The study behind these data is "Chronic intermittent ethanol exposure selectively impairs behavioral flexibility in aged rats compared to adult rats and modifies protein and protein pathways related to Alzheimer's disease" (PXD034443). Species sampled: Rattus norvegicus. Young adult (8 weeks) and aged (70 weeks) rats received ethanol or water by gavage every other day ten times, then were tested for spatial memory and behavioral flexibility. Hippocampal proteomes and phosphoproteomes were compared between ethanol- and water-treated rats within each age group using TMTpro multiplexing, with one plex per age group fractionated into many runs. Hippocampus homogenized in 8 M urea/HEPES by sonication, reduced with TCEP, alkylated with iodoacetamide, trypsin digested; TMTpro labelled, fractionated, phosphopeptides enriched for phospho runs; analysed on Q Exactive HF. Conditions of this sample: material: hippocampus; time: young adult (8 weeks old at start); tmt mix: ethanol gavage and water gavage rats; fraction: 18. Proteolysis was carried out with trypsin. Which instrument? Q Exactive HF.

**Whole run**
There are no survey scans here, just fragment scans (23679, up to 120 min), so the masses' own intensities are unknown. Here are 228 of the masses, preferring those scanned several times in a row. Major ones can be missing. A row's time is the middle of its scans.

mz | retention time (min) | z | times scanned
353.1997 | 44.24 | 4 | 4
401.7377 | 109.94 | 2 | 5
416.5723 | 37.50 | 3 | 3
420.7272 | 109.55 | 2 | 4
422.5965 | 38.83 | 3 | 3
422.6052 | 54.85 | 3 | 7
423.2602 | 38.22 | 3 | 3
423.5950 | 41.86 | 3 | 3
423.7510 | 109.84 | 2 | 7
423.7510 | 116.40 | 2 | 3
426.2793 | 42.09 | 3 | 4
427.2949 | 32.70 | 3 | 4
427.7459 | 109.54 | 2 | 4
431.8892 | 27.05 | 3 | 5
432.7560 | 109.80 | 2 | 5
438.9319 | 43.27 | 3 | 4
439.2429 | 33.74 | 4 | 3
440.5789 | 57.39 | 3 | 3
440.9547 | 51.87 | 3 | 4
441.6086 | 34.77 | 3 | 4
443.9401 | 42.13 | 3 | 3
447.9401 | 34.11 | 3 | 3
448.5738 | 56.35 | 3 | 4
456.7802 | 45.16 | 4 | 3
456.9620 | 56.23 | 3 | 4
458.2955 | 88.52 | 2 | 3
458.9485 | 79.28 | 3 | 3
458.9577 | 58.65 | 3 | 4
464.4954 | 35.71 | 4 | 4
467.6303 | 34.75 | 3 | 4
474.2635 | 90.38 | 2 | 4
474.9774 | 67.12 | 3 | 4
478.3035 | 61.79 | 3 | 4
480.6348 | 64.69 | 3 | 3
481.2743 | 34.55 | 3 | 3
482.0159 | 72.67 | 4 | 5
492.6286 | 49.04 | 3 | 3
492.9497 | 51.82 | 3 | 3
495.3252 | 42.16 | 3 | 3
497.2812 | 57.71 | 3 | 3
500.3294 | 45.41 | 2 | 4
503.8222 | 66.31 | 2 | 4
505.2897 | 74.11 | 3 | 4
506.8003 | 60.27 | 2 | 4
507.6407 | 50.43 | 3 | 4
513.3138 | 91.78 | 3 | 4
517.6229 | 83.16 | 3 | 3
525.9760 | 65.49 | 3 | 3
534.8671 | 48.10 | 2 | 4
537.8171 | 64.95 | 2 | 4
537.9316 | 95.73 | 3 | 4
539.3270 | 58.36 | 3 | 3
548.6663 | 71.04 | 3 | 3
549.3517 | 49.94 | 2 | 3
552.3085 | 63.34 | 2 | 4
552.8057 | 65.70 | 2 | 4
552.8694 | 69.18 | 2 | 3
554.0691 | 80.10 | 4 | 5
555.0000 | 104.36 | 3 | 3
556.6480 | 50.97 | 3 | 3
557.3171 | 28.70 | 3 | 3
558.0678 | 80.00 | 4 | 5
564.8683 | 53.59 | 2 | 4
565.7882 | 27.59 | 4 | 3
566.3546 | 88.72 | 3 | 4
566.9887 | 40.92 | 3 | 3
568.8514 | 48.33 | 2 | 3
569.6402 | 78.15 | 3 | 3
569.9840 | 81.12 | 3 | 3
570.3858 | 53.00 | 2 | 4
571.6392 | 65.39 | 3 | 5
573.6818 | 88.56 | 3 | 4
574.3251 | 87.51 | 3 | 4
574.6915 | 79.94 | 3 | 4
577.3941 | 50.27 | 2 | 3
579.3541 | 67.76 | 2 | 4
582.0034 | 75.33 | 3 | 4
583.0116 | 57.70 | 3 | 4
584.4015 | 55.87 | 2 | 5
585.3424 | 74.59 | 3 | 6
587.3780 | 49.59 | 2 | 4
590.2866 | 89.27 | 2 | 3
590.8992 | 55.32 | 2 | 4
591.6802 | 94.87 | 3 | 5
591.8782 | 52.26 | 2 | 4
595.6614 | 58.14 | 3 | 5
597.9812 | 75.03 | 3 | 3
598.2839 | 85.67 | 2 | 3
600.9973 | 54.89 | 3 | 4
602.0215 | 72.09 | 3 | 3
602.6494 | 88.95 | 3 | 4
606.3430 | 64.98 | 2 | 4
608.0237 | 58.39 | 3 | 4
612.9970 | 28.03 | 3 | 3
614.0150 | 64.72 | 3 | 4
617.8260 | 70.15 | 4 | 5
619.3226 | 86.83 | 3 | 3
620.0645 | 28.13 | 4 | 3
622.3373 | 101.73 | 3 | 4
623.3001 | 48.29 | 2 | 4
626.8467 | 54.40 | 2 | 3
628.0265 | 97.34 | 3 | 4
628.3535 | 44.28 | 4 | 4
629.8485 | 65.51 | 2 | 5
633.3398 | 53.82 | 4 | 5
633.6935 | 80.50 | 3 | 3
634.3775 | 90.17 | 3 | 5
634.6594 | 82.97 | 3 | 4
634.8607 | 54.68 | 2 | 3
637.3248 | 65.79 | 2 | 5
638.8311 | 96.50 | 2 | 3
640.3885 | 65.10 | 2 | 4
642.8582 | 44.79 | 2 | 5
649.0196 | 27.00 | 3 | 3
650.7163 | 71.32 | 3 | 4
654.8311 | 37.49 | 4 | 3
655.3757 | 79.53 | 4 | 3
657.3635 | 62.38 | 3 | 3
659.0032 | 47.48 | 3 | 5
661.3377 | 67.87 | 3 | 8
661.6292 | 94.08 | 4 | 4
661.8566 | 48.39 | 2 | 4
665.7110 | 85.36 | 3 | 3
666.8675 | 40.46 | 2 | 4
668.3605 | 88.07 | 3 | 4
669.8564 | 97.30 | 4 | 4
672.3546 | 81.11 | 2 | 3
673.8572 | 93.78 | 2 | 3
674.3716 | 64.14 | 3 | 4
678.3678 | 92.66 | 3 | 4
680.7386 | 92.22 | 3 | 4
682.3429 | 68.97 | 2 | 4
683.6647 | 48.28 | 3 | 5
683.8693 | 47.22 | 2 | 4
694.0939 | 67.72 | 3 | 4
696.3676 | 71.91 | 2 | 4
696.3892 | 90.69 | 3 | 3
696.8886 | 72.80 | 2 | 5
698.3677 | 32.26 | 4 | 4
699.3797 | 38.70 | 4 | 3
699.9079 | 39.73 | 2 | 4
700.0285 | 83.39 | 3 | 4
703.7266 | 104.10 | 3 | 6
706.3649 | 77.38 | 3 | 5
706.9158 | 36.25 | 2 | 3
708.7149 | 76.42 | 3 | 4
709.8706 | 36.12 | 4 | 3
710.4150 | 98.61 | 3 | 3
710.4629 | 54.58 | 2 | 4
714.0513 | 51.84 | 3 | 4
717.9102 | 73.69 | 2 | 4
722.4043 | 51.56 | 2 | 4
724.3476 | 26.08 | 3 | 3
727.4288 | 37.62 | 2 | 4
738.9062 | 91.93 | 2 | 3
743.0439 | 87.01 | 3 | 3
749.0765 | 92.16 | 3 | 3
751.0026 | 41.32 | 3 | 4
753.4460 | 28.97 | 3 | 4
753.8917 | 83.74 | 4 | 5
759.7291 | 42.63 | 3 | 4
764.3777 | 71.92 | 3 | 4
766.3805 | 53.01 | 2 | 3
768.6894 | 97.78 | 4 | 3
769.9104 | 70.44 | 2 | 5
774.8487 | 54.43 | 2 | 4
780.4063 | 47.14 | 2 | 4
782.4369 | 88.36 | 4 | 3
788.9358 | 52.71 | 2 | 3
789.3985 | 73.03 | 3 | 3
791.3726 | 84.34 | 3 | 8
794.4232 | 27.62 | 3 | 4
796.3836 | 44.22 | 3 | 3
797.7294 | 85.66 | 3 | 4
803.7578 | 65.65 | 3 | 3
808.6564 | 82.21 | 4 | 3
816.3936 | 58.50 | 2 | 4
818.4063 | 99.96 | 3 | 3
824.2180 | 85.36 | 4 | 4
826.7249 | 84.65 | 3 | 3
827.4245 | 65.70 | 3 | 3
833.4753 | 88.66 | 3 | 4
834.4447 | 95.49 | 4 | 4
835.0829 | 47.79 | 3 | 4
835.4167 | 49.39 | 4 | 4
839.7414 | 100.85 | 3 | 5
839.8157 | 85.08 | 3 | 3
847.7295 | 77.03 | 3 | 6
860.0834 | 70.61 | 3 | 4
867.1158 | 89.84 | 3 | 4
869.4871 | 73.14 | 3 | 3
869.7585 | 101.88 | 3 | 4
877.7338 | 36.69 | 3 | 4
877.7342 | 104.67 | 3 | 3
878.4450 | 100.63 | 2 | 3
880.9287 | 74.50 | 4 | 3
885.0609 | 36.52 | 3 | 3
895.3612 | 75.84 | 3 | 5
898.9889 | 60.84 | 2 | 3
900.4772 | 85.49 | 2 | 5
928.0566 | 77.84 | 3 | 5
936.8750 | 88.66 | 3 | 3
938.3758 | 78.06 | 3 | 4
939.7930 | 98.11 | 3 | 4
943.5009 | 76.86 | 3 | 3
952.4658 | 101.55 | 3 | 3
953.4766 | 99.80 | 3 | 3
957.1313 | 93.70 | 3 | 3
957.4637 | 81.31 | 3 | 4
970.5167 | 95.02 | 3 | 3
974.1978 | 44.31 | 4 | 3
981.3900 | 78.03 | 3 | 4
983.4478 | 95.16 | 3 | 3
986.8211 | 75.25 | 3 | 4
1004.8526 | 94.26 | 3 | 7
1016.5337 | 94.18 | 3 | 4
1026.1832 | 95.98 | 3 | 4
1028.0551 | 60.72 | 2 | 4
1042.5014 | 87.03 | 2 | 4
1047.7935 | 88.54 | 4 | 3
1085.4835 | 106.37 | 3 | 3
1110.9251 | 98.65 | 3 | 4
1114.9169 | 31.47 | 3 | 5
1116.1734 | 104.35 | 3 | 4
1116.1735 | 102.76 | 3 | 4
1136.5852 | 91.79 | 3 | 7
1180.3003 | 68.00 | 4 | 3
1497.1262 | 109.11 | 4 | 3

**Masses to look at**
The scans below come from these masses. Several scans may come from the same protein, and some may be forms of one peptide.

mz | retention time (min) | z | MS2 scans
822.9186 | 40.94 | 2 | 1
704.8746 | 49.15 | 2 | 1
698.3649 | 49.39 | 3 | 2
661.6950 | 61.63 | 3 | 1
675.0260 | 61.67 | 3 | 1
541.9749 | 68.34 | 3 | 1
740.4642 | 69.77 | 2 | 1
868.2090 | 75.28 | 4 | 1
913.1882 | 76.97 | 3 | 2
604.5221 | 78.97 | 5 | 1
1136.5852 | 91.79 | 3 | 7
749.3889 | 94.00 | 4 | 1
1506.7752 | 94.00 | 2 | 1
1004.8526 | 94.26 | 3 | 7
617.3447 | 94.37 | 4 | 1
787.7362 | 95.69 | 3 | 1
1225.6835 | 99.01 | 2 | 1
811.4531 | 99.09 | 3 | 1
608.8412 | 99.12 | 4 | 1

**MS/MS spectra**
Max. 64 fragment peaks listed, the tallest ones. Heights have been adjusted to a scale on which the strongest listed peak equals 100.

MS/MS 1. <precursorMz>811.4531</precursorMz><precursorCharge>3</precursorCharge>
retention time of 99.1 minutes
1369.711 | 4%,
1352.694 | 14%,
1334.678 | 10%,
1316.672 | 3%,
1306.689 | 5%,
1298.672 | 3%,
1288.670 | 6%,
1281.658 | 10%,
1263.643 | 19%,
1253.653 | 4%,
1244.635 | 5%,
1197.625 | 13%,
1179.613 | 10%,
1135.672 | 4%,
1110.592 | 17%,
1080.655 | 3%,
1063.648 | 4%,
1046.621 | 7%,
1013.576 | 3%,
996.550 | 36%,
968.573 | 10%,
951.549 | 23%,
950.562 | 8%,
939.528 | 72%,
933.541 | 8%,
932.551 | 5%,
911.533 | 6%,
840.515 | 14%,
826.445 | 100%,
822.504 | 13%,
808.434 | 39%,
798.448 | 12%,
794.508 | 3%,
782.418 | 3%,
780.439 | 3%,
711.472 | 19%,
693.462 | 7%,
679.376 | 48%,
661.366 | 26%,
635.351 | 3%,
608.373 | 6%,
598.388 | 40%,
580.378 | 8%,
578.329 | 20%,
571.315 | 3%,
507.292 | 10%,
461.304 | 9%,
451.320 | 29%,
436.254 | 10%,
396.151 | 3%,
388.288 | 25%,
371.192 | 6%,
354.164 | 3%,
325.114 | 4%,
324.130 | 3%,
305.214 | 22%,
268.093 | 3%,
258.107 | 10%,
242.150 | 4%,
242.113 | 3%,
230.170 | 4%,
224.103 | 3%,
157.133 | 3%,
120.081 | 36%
Putative peptide: no peptide assigned

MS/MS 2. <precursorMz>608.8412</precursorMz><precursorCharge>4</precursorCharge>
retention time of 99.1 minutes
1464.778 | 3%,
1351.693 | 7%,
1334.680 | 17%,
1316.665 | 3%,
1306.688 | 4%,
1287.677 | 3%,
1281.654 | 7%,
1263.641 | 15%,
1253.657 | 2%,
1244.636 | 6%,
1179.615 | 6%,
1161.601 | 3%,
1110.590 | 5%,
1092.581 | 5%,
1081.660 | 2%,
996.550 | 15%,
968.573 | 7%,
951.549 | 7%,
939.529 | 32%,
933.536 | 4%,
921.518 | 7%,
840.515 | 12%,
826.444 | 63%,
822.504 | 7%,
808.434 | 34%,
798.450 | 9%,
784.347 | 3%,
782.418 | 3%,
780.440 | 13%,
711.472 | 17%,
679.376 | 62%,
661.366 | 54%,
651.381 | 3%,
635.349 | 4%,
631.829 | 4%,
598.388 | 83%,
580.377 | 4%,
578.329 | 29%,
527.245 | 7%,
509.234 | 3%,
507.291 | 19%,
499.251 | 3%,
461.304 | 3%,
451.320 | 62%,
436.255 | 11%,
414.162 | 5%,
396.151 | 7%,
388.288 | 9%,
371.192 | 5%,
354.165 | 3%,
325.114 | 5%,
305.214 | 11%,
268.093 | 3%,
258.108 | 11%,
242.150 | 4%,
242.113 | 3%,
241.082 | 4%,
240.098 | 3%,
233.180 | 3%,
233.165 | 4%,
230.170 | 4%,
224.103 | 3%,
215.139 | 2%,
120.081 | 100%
Putative peptide: (+304.21)-MAATFIGNS(-18.01)TAIQELFK(+304.21)
Reliability: favoured, 75%
Runners-up: (+304.21)-MAATFIGNST(-18.01)AIQELFK(+304.21) (outside chance, 10%)
Too few site-determining ions to place the modification firmly.
From: a variant or close relative of Tubulin beta-5 chain (Tubb5, P69897)
Ion assignments, taking the likeliest candidate:
imm F: 120.08
internal S(-18.01)TA-H2O: 224.10
internal QE-H2O: 240.10
internal S(-18.01)TA: 242.11
internal IQ: 242.15
internal QE: 258.11
tag ion: 305.21
internal IQE: 371.19
b1: 436.26
y1: 451.32
b2: 507.29
b3: 578.33
y2-H2O: 580.38
y2: 598.39
a4: 651.38
b4-H2O: 661.37
b4: 679.38
y3: 711.47
a5: 798.45
b5-H2O: 808.43
y4-H2O: 822.50
b5: 826.44
y4: 840.52
b6-H2O: 921.52
b6: 939.53
y5-NH3: 951.55
y5: 968.57
b7: 996.55
y6: 1081.66
b8-H2O: 1092.58
b8: 1110.59
b9-H2O: 1161.60
b9: 1179.62
b10-NH3: 1263.64
b11-NH3: 1334.68
b11: 1351.69
b12: 1464.78

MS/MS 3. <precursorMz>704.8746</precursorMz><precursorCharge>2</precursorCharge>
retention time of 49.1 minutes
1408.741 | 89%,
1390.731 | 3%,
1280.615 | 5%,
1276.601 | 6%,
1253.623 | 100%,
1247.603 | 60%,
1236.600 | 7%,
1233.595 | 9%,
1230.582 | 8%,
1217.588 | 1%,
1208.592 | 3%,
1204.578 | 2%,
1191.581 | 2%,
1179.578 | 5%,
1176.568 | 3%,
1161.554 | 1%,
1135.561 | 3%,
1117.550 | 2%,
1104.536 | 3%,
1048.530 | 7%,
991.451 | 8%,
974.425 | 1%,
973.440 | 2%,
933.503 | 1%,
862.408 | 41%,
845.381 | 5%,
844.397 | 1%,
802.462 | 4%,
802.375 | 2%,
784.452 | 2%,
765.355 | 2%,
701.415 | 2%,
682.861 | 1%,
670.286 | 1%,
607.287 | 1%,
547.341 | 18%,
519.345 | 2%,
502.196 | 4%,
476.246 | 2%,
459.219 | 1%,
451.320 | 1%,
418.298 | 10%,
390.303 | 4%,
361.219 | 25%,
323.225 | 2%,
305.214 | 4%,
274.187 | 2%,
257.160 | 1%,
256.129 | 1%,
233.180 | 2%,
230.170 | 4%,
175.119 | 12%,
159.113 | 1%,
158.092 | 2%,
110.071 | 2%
Putative peptide: (+304.21)-LEPGTMDSVR
Reliability: secure, 99%
From: Tubulin beta-5 chain (Tubb5, P69897) (or a close relative)
Ion assignments:
y1-NH3: 158.09
y1: 175.12
internal PGT: 256.13
y2-NH3: 257.16
y2: 274.19
tag ion: 305.21
y3: 361.22
a1: 390.30
b1: 418.30
y4-NH3: 459.22
y4: 476.25
internal PGTMD: 502.20
a2: 519.35
b2: 547.34
y5: 607.29
b4: 701.42
y7: 765.36
b5-H2O: 784.45
b5: 802.46
y8-H2O: 844.40
y8-NH3: 845.38
y8: 862.41
b6: 933.50
y9-H2O: 973.44
y9-NH3: 974.43
y9: 991.45
b7: 1048.53
b8-H2O: 1117.55
b8: 1135.56
precursor: 1408.74

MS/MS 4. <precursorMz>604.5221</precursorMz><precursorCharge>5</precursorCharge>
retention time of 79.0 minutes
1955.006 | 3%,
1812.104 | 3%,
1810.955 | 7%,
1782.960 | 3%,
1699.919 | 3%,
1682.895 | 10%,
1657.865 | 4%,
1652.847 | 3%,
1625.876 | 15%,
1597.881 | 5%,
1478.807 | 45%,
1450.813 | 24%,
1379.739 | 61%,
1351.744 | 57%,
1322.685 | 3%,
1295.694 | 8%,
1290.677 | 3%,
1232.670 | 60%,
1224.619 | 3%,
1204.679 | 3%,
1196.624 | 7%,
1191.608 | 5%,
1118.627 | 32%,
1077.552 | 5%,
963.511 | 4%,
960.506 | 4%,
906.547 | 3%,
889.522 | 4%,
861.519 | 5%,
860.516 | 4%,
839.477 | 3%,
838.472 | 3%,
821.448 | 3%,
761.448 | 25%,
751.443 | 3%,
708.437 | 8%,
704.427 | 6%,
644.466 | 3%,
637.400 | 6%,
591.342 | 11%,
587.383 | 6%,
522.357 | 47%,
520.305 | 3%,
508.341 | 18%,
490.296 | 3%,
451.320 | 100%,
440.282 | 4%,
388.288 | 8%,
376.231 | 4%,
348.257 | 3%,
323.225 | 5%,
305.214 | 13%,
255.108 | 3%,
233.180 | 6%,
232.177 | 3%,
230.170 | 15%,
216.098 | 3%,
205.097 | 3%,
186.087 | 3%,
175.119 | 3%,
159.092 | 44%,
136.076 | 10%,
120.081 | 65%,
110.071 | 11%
Putative peptide: (+304.21)-GQIFRPDNFVFGQSGAGNNWAK(+304.21)
Reliability: secure, 99%
From: Tubulin beta-5 chain (Tubb5, P69897) (or a close relative)
Ion assignments:
imm F: 120.08
imm W: 159.09
internal GQ: 186.09
internal FG: 205.10
internal QS: 216.10
tag ion: 305.21
y1: 451.32
b2: 490.30
y2: 522.36
y3: 708.44
b5-NH3: 889.52
b5: 906.55
b7: 1118.63
y9-NH3: 1191.61
a8: 1204.68
b8: 1232.67
a9: 1351.74
b9: 1379.74
a10: 1450.81
b10: 1478.81
a11: 1597.88
b11: 1625.88
b12: 1682.90
a13: 1782.96
b13: 1810.96
b15: 1955.01

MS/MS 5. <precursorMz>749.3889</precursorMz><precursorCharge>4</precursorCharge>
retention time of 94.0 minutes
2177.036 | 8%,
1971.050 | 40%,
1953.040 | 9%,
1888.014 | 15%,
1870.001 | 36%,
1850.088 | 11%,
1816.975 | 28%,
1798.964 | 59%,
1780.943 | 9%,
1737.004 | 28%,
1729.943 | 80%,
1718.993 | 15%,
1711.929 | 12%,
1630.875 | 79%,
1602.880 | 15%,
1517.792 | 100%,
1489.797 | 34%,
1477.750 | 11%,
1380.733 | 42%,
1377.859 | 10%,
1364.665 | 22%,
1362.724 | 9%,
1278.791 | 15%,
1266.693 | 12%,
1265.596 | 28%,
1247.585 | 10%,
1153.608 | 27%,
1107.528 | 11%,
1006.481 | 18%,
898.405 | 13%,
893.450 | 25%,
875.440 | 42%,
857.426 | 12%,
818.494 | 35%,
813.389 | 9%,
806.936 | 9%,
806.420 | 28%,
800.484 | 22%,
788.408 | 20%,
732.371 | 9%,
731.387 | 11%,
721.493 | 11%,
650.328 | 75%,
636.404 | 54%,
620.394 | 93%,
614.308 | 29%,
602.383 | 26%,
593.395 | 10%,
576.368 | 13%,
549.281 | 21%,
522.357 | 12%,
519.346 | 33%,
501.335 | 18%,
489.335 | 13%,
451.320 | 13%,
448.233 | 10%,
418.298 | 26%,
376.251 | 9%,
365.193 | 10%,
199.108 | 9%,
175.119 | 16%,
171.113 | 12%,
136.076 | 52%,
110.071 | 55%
Putative peptide: no confident match

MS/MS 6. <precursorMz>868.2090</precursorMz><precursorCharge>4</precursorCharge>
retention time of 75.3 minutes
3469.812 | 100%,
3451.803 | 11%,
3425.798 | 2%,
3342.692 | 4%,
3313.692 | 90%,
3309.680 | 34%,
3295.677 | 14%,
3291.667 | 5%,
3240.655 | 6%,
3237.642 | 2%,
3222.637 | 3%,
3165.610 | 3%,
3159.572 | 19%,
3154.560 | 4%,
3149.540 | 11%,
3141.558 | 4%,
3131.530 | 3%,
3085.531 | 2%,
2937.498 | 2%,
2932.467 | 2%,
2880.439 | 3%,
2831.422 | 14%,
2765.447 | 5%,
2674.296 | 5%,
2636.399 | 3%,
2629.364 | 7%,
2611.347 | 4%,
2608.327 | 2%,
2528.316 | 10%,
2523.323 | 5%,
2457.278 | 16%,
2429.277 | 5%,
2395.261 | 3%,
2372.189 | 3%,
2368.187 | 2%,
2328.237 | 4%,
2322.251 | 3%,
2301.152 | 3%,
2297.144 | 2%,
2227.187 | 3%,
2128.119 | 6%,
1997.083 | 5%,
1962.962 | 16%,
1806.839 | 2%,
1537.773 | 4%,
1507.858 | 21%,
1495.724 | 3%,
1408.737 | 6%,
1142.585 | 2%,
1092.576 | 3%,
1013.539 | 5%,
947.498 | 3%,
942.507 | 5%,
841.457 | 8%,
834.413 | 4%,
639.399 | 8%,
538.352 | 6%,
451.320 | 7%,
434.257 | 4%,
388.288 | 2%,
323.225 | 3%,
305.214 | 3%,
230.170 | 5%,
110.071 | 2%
Putative peptide: no peptide assigned

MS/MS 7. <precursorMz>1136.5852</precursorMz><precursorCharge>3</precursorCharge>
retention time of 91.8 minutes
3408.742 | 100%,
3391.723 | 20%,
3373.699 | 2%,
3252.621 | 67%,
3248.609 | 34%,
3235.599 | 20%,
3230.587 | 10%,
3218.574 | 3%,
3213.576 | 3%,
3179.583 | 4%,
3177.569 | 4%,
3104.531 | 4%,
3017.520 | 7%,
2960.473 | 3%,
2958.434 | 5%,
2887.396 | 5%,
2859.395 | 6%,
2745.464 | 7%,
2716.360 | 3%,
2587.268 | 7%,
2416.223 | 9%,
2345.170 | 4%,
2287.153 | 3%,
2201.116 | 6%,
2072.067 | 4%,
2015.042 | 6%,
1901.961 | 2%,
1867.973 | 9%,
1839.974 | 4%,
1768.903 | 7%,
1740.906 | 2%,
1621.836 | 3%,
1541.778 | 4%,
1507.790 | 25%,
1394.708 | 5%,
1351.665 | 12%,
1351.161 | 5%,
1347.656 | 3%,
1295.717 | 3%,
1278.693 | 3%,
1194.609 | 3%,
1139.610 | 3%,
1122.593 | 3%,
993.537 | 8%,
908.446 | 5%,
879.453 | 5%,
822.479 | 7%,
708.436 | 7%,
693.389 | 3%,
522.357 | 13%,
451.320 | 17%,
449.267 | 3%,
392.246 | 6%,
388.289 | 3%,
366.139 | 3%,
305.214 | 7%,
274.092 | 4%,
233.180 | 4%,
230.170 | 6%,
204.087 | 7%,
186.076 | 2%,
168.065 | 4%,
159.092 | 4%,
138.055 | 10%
Against scan 4, this peptide measures about 389.16 Da heavier. The peaks in common include that scan's y1, y2 and y3. Shifted by that mass: that scan's b2 to 879.45 (b6 here), b5 to 1295.72 (b9 here), b7 to 1507.79 (b11 here), b8 to 1621.84 (b12 here), b9 to 1768.90 (b13 here).
Putative peptide: (+304.21)-SGPFGQ(+0.98)IFRPDNFVFGQSGAGNNWAK(+304.21)
Reliability: probable, 95%
From: Tubulin beta-5 chain (Tubb5, P69897) (or a close relative)
Ion assignments:
imm W: 159.09
tag ion: 305.21
b1: 392.25
b2: 449.27
y1: 451.32
y2: 522.36
b4: 693.39
y3: 708.44
y4: 822.48
b6: 879.45
y6: 993.54
b8-NH3: 1122.59
b8: 1139.61
b9-NH3: 1278.69
b9: 1295.72
b11: 1507.79
b12: 1621.84
a13: 1740.91
b13: 1768.90
a14: 1839.97
b14: 1867.97
b15: 2015.04
b16: 2072.07
b18: 2287.15
y19: 2416.22

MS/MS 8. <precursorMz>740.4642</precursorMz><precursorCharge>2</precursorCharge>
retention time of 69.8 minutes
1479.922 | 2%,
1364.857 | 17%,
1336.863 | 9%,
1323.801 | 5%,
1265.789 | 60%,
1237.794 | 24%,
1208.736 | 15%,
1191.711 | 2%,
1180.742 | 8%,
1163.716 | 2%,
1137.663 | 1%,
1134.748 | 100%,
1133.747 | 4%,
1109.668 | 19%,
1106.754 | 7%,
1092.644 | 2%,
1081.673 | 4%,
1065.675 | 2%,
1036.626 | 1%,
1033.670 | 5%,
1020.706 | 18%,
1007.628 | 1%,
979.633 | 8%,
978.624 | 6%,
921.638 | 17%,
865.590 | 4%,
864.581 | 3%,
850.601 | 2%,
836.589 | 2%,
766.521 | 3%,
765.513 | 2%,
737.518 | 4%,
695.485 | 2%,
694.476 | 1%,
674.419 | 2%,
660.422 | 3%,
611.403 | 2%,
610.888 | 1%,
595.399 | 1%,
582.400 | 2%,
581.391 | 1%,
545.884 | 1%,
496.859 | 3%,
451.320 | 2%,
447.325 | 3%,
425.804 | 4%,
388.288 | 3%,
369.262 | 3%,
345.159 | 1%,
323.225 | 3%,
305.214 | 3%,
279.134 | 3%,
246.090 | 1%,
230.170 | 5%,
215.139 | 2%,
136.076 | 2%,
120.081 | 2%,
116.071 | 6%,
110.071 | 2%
Putative peptide: (+304.21)-K(+304.21)LAVNMVP
Reliability: secure, 99%
From: Tubulin beta-5 chain (Tubb5, P69897) (or a close relative)
Ion assignments:
y1: 116.07
y2: 215.14
internal NM: 246.09
tag ion: 305.21
internal VNM: 345.16
b7-NH3(2+): 674.42
b1: 737.52
b2: 850.60
b3: 921.64
b4: 1020.71
a5: 1106.75
b5: 1134.75
a6: 1237.79
b6: 1265.79
a7: 1336.86
b7: 1364.86
precursor: 1479.92

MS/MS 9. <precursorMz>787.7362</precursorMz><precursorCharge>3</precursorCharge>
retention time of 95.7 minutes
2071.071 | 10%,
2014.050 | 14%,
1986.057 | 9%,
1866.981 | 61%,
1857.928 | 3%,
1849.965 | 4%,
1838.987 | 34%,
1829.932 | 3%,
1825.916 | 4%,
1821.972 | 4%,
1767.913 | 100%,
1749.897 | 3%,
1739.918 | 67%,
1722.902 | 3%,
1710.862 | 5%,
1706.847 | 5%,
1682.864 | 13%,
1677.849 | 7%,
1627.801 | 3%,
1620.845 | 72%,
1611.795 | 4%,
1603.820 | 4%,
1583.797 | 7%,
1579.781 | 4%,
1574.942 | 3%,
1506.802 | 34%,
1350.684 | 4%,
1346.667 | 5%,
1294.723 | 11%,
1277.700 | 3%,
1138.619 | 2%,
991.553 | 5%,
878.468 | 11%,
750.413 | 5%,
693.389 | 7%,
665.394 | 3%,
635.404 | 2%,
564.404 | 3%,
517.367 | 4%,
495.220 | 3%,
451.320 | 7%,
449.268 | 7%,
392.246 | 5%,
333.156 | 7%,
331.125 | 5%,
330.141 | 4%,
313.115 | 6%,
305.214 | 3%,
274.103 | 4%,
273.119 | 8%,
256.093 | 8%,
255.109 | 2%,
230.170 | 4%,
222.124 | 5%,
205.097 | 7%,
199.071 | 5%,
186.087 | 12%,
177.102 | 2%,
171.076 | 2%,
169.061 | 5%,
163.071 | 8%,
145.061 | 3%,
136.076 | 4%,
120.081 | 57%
Relative to scan 7, the neutral mass is about 1046.55 Da lighter. Recurring here: that scan's b1, b2 and b4.
Putative peptide: (+304.21)-SGPFGQIFRPDNFVFGQSG
Reliability: secure, 99%
From: Tubulin beta-5 chain (Tubb5, P69897) (or a close relative)
Ion assignments:
imm F: 120.08
y2-H2O: 145.06
y2: 163.07
internal FG-CO: 177.10
internal GQ: 186.09
internal FG: 205.10
y3-H2O: 273.12
y3-NH3: 274.10
tag ion: 305.21
y4-H2O: 330.14
y4-NH3: 331.13
internal FGQ: 333.16
b1: 392.25
b2: 449.27
y5: 495.22
a4: 665.39
b4: 693.39
b5: 750.41
b6: 878.47
b7: 991.55
b8: 1138.62
b9-NH3: 1277.70
b9: 1294.72
b11: 1506.80
b12-NH3: 1603.82
y14: 1611.80
b12: 1620.85
a13: 1739.92
b13-H2O: 1749.90
b13: 1767.91
a14: 1838.99
b14-NH3: 1849.97
b14: 1866.98
a15: 1986.06
b15: 2014.05
b16: 2071.07

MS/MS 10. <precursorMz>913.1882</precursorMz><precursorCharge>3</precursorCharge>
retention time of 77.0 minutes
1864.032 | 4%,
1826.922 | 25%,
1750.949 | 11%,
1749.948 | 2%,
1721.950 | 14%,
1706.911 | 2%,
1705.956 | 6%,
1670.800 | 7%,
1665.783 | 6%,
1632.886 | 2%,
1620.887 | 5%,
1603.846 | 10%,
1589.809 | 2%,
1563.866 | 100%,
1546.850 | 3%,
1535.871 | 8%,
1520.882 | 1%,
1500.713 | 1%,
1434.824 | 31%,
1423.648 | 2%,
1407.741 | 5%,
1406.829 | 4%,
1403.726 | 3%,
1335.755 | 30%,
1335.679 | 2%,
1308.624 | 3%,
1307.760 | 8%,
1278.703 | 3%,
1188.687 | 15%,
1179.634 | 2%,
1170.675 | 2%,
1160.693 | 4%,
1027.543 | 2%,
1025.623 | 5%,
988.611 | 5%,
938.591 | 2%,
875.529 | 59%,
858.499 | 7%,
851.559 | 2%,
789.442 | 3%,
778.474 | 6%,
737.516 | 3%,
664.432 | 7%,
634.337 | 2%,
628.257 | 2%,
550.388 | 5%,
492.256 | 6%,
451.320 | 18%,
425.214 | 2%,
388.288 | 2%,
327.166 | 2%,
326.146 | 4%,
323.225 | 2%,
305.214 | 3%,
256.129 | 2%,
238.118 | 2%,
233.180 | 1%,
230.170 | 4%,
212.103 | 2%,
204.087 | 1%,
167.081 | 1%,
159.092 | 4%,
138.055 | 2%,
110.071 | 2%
Putative peptide: (+304.21)-K(+304.21)NSSYFVEWIPNNVK(+304.21)
Reliability: secure, 99%
From: Tubulin beta-5 chain (Tubb5, P69897) (or a close relative)
Ion assignments:
imm W: 159.09
internal PN: 212.10
tag ion: 305.21
internal PNN: 326.15
internal PNNV: 425.21
y1: 451.32
y2: 550.39
y3: 664.43
b1: 737.52
y4: 778.47
b2: 851.56
y5-NH3: 858.50
y5: 875.53
b3: 938.59
y6: 988.61
b4: 1025.62
a5: 1160.69
b5-H2O: 1170.68
b5: 1188.69
a6: 1307.76
b6: 1335.76
a7: 1406.83
b7: 1434.82
a8: 1535.87
b8-NH3: 1546.85
b8: 1563.87
a9: 1721.95
b9: 1749.95

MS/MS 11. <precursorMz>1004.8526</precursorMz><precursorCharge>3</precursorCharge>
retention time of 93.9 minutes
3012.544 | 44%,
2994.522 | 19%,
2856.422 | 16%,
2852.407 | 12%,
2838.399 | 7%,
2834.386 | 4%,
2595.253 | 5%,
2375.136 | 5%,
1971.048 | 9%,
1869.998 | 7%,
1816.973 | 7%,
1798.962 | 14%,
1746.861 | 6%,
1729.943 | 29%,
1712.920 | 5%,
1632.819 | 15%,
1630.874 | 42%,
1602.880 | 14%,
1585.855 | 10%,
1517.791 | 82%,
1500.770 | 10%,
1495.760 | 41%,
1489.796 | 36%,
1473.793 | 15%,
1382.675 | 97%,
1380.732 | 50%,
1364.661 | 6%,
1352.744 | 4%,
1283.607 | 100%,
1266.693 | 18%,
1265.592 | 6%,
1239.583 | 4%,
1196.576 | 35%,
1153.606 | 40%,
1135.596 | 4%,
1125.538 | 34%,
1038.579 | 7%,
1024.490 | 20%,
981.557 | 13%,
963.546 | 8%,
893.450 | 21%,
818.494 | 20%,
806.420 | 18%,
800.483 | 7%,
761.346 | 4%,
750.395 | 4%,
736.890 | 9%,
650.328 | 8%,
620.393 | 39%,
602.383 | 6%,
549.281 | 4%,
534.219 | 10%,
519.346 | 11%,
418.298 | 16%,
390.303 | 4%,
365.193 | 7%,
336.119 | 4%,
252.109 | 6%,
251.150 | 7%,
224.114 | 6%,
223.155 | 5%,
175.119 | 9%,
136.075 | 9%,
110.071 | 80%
Putative peptide: (+304.21)-LTTPTYGDLNHLVSATMSGVTTC(+57.02)LR
Reliability: secure, 99%
From: Tubulin beta-5 chain (Tubb5, P69897) (or a close relative)
Ion assignments:
imm H: 110.07
imm Y: 136.08
y1: 175.12
internal HL-CO: 223.16
internal NH-CO: 224.11
internal HL: 251.15
internal NH: 252.11
internal YGD: 336.12
internal LNH: 365.19
a1: 390.30
b1: 418.30
b2: 519.35
internal PTYGD: 534.22
y4: 549.28
b3-H2O: 602.38
b3: 620.39
y5: 650.33
b11-H2O(2+): 750.40
b5-H2O: 800.48
y7: 806.42
b5: 818.49
y8: 893.45
b6-H2O: 963.55
b6: 981.56
y9: 1024.49
b7: 1038.58
y10: 1125.54
b8-H2O: 1135.60
b8: 1153.61
y11: 1196.58
y12-H2O: 1265.59
b9: 1266.69
y12: 1283.61
a10: 1352.74
y13-H2O: 1364.66
b10: 1380.73
y13: 1382.68
a11: 1489.80
y14: 1495.76
b11-NH3: 1500.77
b11: 1517.79
a12: 1602.88
b12: 1630.87
y15: 1632.82
b13-NH3: 1712.92
b13: 1729.94
y16: 1746.86
b14-H2O: 1798.96
b14: 1816.97
b15-H2O: 1870.00
b16-H2O: 1971.05
y22-H2O: 2375.14
y24: 2595.25
precursor: 3012.54

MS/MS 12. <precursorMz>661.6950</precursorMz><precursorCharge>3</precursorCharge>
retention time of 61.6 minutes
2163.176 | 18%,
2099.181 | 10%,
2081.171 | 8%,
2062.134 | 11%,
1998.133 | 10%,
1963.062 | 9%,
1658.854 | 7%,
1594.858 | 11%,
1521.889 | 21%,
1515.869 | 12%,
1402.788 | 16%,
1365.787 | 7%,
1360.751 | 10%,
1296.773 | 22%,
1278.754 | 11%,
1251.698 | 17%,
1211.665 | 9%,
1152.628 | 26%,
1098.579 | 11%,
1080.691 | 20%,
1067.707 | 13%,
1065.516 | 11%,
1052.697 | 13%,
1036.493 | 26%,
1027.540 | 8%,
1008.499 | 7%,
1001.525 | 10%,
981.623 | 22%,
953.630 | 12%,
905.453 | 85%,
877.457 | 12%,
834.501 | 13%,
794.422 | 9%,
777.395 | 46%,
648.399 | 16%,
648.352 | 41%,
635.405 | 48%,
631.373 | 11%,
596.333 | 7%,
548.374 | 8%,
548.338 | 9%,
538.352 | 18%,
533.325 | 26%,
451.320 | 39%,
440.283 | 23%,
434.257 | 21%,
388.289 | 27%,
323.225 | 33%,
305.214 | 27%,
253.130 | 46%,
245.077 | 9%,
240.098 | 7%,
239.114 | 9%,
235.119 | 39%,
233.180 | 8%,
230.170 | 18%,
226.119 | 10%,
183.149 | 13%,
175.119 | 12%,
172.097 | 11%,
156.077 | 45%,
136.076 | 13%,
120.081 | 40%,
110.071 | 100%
Putative peptide: (+304.21)-EVDEQMLSVQS(-18.01)K(+304.21)
Reliability: outside chance, 25%
Runners-up: (+304.21)-EVDEQMLS(-18.01)VQSK(+304.21) (outside chance, 10%)
Too few site-determining ions to place the modification firmly.
From: a variant or close relative of Tubulin beta-5 chain (Tubb5, P69897), if the peptide is right
Ion assignments, taking the likeliest candidate:
tag ion: 305.21
b1: 434.26
y1: 451.32
b2: 533.33
y3-NH3: 631.37
b3: 648.35
y3: 648.40
b4: 777.40
y5: 834.50
a5: 877.46
b5: 905.45
a6: 1008.50
b6: 1036.49

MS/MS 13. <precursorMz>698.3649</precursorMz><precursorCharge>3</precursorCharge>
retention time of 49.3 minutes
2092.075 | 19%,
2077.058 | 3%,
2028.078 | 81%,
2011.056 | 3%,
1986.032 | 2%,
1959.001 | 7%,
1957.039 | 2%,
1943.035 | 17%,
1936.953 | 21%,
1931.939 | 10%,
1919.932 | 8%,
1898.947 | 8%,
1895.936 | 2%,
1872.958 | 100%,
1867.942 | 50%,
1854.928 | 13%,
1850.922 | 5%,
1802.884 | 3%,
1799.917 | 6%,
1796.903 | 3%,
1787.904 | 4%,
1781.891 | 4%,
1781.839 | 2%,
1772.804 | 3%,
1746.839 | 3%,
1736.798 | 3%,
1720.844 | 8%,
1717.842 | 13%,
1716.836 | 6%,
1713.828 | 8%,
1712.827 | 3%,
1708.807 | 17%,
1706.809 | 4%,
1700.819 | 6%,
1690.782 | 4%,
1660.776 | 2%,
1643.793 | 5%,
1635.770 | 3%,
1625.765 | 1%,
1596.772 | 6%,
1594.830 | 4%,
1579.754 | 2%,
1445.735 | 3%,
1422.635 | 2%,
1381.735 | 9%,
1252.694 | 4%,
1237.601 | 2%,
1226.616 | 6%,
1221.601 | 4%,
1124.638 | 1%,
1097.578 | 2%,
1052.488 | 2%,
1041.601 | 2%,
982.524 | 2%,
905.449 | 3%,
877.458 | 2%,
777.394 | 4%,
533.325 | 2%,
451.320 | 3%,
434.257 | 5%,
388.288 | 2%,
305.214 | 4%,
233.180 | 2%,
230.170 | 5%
Putative peptide: no confident match

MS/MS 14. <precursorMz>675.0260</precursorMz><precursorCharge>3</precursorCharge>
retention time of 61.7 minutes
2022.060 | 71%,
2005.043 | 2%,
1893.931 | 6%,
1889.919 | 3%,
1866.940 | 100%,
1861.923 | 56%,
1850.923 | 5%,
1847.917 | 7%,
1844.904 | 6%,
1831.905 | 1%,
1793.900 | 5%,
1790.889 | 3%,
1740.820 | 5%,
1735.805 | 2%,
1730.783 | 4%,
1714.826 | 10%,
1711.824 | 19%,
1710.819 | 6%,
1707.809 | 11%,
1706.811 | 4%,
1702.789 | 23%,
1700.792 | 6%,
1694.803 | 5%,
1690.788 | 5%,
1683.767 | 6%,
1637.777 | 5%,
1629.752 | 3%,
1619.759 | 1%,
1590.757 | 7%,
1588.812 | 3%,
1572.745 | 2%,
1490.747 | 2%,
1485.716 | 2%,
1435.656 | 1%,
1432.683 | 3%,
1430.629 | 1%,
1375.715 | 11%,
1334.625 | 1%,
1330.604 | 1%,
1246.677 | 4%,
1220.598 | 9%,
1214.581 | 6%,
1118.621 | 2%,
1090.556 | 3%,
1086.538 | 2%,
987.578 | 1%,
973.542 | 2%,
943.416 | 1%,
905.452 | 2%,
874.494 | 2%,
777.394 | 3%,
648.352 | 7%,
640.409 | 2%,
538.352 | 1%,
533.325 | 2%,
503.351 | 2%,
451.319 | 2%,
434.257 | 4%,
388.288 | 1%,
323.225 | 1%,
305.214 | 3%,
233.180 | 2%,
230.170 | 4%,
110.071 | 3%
Putative peptide: unidentified

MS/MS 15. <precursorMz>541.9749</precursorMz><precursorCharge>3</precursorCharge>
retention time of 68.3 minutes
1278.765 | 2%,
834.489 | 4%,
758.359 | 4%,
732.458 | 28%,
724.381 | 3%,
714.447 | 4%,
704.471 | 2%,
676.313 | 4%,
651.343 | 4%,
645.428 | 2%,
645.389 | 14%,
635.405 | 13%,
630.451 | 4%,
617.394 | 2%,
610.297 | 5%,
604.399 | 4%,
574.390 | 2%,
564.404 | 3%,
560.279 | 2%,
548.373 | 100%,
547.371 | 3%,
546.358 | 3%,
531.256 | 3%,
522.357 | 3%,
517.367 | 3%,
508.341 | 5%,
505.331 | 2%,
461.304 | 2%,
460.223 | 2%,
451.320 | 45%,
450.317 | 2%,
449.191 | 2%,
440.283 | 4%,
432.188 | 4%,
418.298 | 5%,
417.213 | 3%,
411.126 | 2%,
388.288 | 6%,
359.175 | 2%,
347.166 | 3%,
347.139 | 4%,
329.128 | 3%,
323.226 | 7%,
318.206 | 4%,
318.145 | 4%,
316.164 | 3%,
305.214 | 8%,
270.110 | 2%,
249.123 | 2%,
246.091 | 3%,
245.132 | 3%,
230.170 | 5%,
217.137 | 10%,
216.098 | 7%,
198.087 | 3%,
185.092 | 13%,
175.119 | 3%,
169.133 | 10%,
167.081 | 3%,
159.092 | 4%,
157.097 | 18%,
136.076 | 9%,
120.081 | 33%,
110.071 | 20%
Putative peptide: IMNTFSVVPSPK(+304.21)
Reliability: secure, 99%
From: Tubulin beta-5 chain (Tubb5, P69897) (or a close relative)
Ion assignments:
imm F: 120.08
internal PS-CO: 157.10
internal PS-H2O: 167.08
internal PS: 185.09
internal NT-H2O: 198.09
internal NT: 216.10
a2: 217.14
b2: 245.13
internal MN: 246.09
internal TF: 249.12
tag ion: 305.21
y3(2+): 318.21
internal MNT-H2O: 329.13
internal MNT: 347.14
b3: 359.18
y1: 451.32
b4: 460.22
y2: 548.37
y3-H2O: 617.39
y3: 635.41
b6-H2O: 676.31
y4-H2O: 714.45
y4: 732.46

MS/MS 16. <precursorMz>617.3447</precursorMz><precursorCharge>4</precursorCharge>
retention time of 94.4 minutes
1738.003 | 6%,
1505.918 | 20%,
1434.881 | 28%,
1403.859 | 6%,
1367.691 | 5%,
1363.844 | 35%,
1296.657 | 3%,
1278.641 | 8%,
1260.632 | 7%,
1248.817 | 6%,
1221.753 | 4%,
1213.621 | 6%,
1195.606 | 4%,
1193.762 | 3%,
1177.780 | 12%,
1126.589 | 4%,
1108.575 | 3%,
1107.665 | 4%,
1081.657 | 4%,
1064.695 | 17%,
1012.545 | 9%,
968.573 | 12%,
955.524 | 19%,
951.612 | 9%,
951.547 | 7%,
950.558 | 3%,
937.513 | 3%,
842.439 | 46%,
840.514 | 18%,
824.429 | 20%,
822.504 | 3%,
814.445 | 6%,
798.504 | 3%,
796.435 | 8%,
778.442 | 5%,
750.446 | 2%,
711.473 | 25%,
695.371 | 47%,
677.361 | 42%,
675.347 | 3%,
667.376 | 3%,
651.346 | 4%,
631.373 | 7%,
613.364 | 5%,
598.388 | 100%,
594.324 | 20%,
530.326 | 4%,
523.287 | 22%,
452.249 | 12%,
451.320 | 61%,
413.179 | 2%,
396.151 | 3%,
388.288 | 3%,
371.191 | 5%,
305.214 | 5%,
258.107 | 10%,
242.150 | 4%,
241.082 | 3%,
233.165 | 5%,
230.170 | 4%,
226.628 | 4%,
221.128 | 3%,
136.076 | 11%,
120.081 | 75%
Putative peptide: (+304.21)-M(+15.99)AATFIGNSTAIQELFK(+304.21)
Reliability: favoured, 75%
Runners-up: (+304.21)-MSATFIGNSTAIQELFK(+304.21) (outside chance, 20%)
The fragments do not clearly separate these candidates.
From: a variant or close relative of Tubulin beta-5 chain (Tubb5, P69897), if the peptide is right
Ion assignments, taking the likeliest candidate:
imm F: 120.08
internal IQ: 242.15
internal QE: 258.11
tag ion: 305.21
internal IQE: 371.19
y1: 451.32
b1: 452.25
b2: 523.29
b3-CH4SO: 530.33
b3: 594.32
y2: 598.39
b4-CH4SO: 631.37
a4: 667.38
b4-H2O: 677.36
b4: 695.37
y3: 711.47
b5-CH4SO: 778.44
a5: 814.45
y4-H2O: 822.50
b5-H2O: 824.43
y4: 840.51
b5: 842.44
b6-H2O: 937.51
y5-H2O: 950.56
y5-NH3: 951.55
b6: 955.52
y5: 968.57
b7: 1012.55
y6: 1081.66
b8-H2O: 1108.58
b8: 1126.59
b9-H2O: 1195.61
b9: 1213.62
b10-H2O: 1296.66
b11-H2O: 1367.69
Probable second peptide in the scan: (+304.21)-K(+304.21)VDIIADAAYSIFK(+304.21)/4 at m/z 617.38, with y4 798.50, b3 951.61, b4 1064.70, b5 1177.78, b6 1248.82, b7 1363.84, b8 1434.88, b9 1505.92

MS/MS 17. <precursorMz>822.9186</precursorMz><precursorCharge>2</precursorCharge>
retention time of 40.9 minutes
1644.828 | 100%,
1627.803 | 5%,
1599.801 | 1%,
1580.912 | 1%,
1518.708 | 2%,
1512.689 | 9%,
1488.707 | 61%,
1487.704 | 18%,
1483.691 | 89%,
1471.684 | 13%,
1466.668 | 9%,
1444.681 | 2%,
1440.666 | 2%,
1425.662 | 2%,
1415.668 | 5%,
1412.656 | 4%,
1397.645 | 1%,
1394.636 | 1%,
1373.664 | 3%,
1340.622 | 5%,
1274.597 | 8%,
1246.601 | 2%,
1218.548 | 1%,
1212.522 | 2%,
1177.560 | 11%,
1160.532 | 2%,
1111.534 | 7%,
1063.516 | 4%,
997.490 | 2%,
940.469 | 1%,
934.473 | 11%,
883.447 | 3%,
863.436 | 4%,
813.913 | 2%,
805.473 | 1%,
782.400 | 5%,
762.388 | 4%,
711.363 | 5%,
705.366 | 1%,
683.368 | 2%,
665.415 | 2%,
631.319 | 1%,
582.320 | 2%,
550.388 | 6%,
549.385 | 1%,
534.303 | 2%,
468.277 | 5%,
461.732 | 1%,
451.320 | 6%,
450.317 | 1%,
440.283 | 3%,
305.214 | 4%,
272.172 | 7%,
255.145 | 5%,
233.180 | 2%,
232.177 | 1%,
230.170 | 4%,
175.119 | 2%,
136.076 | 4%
Putative peptide: (+304.21)-YNEATGGNYVPR
Reliability: secure, 99%
From: a variant or close relative of Tubulin beta-5 chain (Tubb5, P69897)
Ion assignments:
imm Y: 136.08
y1: 175.12
y2-NH3: 255.15
y2: 272.17
tag ion: 305.21
a1: 440.28
b1: 468.28
y4: 534.30
b2: 582.32
y5-NH3: 631.32
a3: 683.37
y6: 705.37
b3: 711.36
y7: 762.39
b4: 782.40
precursor-H2O(2+): 813.91
y8: 863.44
b5: 883.45
y9: 934.47
b6: 940.47
b7: 997.49
y10: 1063.52
b8: 1111.53
y11-NH3: 1160.53
y11: 1177.56
a9: 1246.60
b9: 1274.60
b10: 1373.66
precursor: 1644.83

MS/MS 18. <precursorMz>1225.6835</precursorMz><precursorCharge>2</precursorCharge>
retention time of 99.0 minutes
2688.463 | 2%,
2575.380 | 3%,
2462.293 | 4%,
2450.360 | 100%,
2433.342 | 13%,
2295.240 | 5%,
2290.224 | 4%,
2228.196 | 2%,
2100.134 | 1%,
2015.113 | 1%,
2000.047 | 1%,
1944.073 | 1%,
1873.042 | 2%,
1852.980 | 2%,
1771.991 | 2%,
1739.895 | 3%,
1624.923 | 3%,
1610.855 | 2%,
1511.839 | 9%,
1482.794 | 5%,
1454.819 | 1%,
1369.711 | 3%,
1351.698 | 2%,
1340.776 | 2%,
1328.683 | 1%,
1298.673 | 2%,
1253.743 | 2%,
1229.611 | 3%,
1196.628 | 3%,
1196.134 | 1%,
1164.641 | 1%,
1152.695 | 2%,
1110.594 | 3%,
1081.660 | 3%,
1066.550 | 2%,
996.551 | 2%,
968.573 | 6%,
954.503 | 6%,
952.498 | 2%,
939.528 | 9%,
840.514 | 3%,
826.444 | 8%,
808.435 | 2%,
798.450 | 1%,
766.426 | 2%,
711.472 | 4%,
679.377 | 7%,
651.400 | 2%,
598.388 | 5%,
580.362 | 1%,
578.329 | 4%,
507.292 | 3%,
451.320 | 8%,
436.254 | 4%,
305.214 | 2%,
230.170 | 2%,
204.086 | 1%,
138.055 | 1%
Putative peptide: (+304.21)-MAATFIGNSTAIQELFK(+304.21)
Reliability: secure, 99%
From: a variant or close relative of Tubulin beta-5 chain (Tubb5, P69897)
Ion assignments:
tag ion: 305.21
b1: 436.25
y1: 451.32
b2: 507.29
b3: 578.33
y2: 598.39
b4: 679.38
y3: 711.47
a5: 798.45
b5-H2O: 808.44
b5: 826.44
y4: 840.51
b6: 939.53
y5: 968.57
b7: 996.55
y6: 1081.66
b8: 1110.59
y7: 1152.70
y8: 1253.74
b10: 1298.67
y9: 1340.78
b11-H2O: 1351.70
b11: 1369.71
y10: 1454.82
b12: 1482.79
y11: 1511.84
b13: 1610.86
y12: 1624.92
b14: 1739.90
y13: 1771.99
b15: 1852.98
y14: 1873.04
y15: 1944.07
b16: 2000.05
y16: 2015.11
precursor: 2450.36

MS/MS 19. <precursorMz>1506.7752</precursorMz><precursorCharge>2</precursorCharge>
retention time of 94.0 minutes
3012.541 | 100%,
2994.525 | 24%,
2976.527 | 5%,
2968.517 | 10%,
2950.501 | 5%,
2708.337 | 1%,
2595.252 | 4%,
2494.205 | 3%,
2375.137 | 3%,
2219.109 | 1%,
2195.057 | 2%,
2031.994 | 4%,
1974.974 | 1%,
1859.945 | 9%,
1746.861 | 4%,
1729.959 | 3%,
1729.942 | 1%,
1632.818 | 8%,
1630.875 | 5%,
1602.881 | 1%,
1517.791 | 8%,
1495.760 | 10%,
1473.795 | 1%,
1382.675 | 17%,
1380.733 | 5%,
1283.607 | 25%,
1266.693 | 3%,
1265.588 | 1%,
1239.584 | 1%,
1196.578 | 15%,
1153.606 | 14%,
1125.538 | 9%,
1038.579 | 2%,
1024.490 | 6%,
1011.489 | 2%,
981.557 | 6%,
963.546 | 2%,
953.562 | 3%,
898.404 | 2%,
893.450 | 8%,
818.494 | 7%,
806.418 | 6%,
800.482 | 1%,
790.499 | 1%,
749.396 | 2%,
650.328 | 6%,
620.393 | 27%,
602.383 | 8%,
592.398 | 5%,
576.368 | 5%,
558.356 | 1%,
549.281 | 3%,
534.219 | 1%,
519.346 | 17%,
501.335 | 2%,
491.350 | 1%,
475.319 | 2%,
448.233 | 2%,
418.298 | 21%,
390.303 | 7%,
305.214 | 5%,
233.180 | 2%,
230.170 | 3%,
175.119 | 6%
The same neutral mass as scan 11, at another charge and at about the same time. The peaks in common include scan 11's y10, y11, y12, y13, y14, y15, y16 and y24.
Putative peptide: (+304.21)-LTTPTYGDLNHLVSATMSGVTTC(+57.02)LR
Reliability: secure, 99%
From: Tubulin beta-5 chain (Tubb5, P69897) (or a close relative)
Ion assignments:
y1: 175.12
tag ion: 305.21
a1: 390.30
b1: 418.30
y3: 448.23
a2: 491.35
b2-H2O: 501.34
b2: 519.35
internal PTYGD: 534.22
y4: 549.28
a3: 592.40
b3-H2O: 602.38
b3: 620.39
y5: 650.33
y6: 749.40
a5: 790.50
b5-H2O: 800.48
y7: 806.42
b5: 818.49
y8: 893.45
a6: 953.56
b6-H2O: 963.55
b6: 981.56
y9: 1024.49
b7: 1038.58
y10: 1125.54
b8: 1153.61
y11: 1196.58
y12-H2O: 1265.59
b9: 1266.69
y12: 1283.61
b10: 1380.73
y13: 1382.68
y14: 1495.76
b11: 1517.79
a12: 1602.88
b12: 1630.88
y15: 1632.82
b13: 1729.94
y16: 1746.86
y17: 1859.95
y18: 1974.97
y19: 2031.99
y20: 2195.06
y22-H2O: 2375.14
y23: 2494.21
y24: 2595.25
b23-NH3: 2708.34
precursor: 3012.54

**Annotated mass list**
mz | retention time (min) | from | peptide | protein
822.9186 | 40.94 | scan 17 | (+304.21)-YNEATGGNYVPR | a variant or close relative of Tubb5
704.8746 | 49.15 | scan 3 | (+304.21)-LEPGTMDSVR | Tubb5 (or a close relative)
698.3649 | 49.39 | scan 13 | not assigned | -
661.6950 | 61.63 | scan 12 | (+304.21)-EVDEQMLSVQS(-18.01)K(+304.21) (only a guess) | a variant or close relative of Tubb5, if the peptide is right
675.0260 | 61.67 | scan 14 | not assigned | -
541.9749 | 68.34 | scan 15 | IMNTFSVVPSPK(+304.21) | Tubb5 (or a close relative)
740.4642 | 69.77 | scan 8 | (+304.21)-K(+304.21)LAVNMVP | Tubb5 (or a close relative)
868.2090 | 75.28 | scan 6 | not assigned | -
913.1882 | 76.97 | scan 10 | (+304.21)-K(+304.21)NSSYFVEWIPNNVK(+304.21) | Tubb5 (or a close relative)
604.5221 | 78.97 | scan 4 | (+304.21)-GQIFRPDNFVFGQSGAGNNWAK(+304.21) | Tubb5 (or a close relative)
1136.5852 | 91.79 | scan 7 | (+304.21)-SGPFGQ(+0.98)IFRPDNFVFGQSGAGNNWAK(+304.21) | Tubb5 (or a close relative)
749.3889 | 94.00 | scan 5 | not assigned | -
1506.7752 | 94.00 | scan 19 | (+304.21)-LTTPTYGDLNHLVSATMSGVTTC(+57.02)LR | Tubb5 (or a close relative)
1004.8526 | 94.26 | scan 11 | (+304.21)-LTTPTYGDLNHLVSATMSGVTTC(+57.02)LR | Tubb5 (or a close relative)
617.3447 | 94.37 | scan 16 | (+304.21)-M(+15.99)AATFIGNSTAIQELFK(+304.21) (uncertain) | a variant or close relative of Tubb5, if the peptide is right
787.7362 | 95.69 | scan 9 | (+304.21)-SGPFGQIFRPDNFVFGQSG | Tubb5 (or a close relative)
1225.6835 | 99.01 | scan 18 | (+304.21)-MAATFIGNSTAIQELFK(+304.21) | a variant or close relative of Tubb5
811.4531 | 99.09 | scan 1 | not assigned | -
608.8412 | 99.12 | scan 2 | (+304.21)-MAATFIGNS(-18.01)TAIQELFK(+304.21) (site uncertain) | a variant or close relative of Tubb5

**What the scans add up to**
- Scans 2, 3, 4, 7, 8, 9, 10, 11, 15, 17, 18 and 19: 10 peptides of Tubulin beta-5 chain (Tubb5, P69897) or of its close relatives. Scans 12 and 16 may belong here too.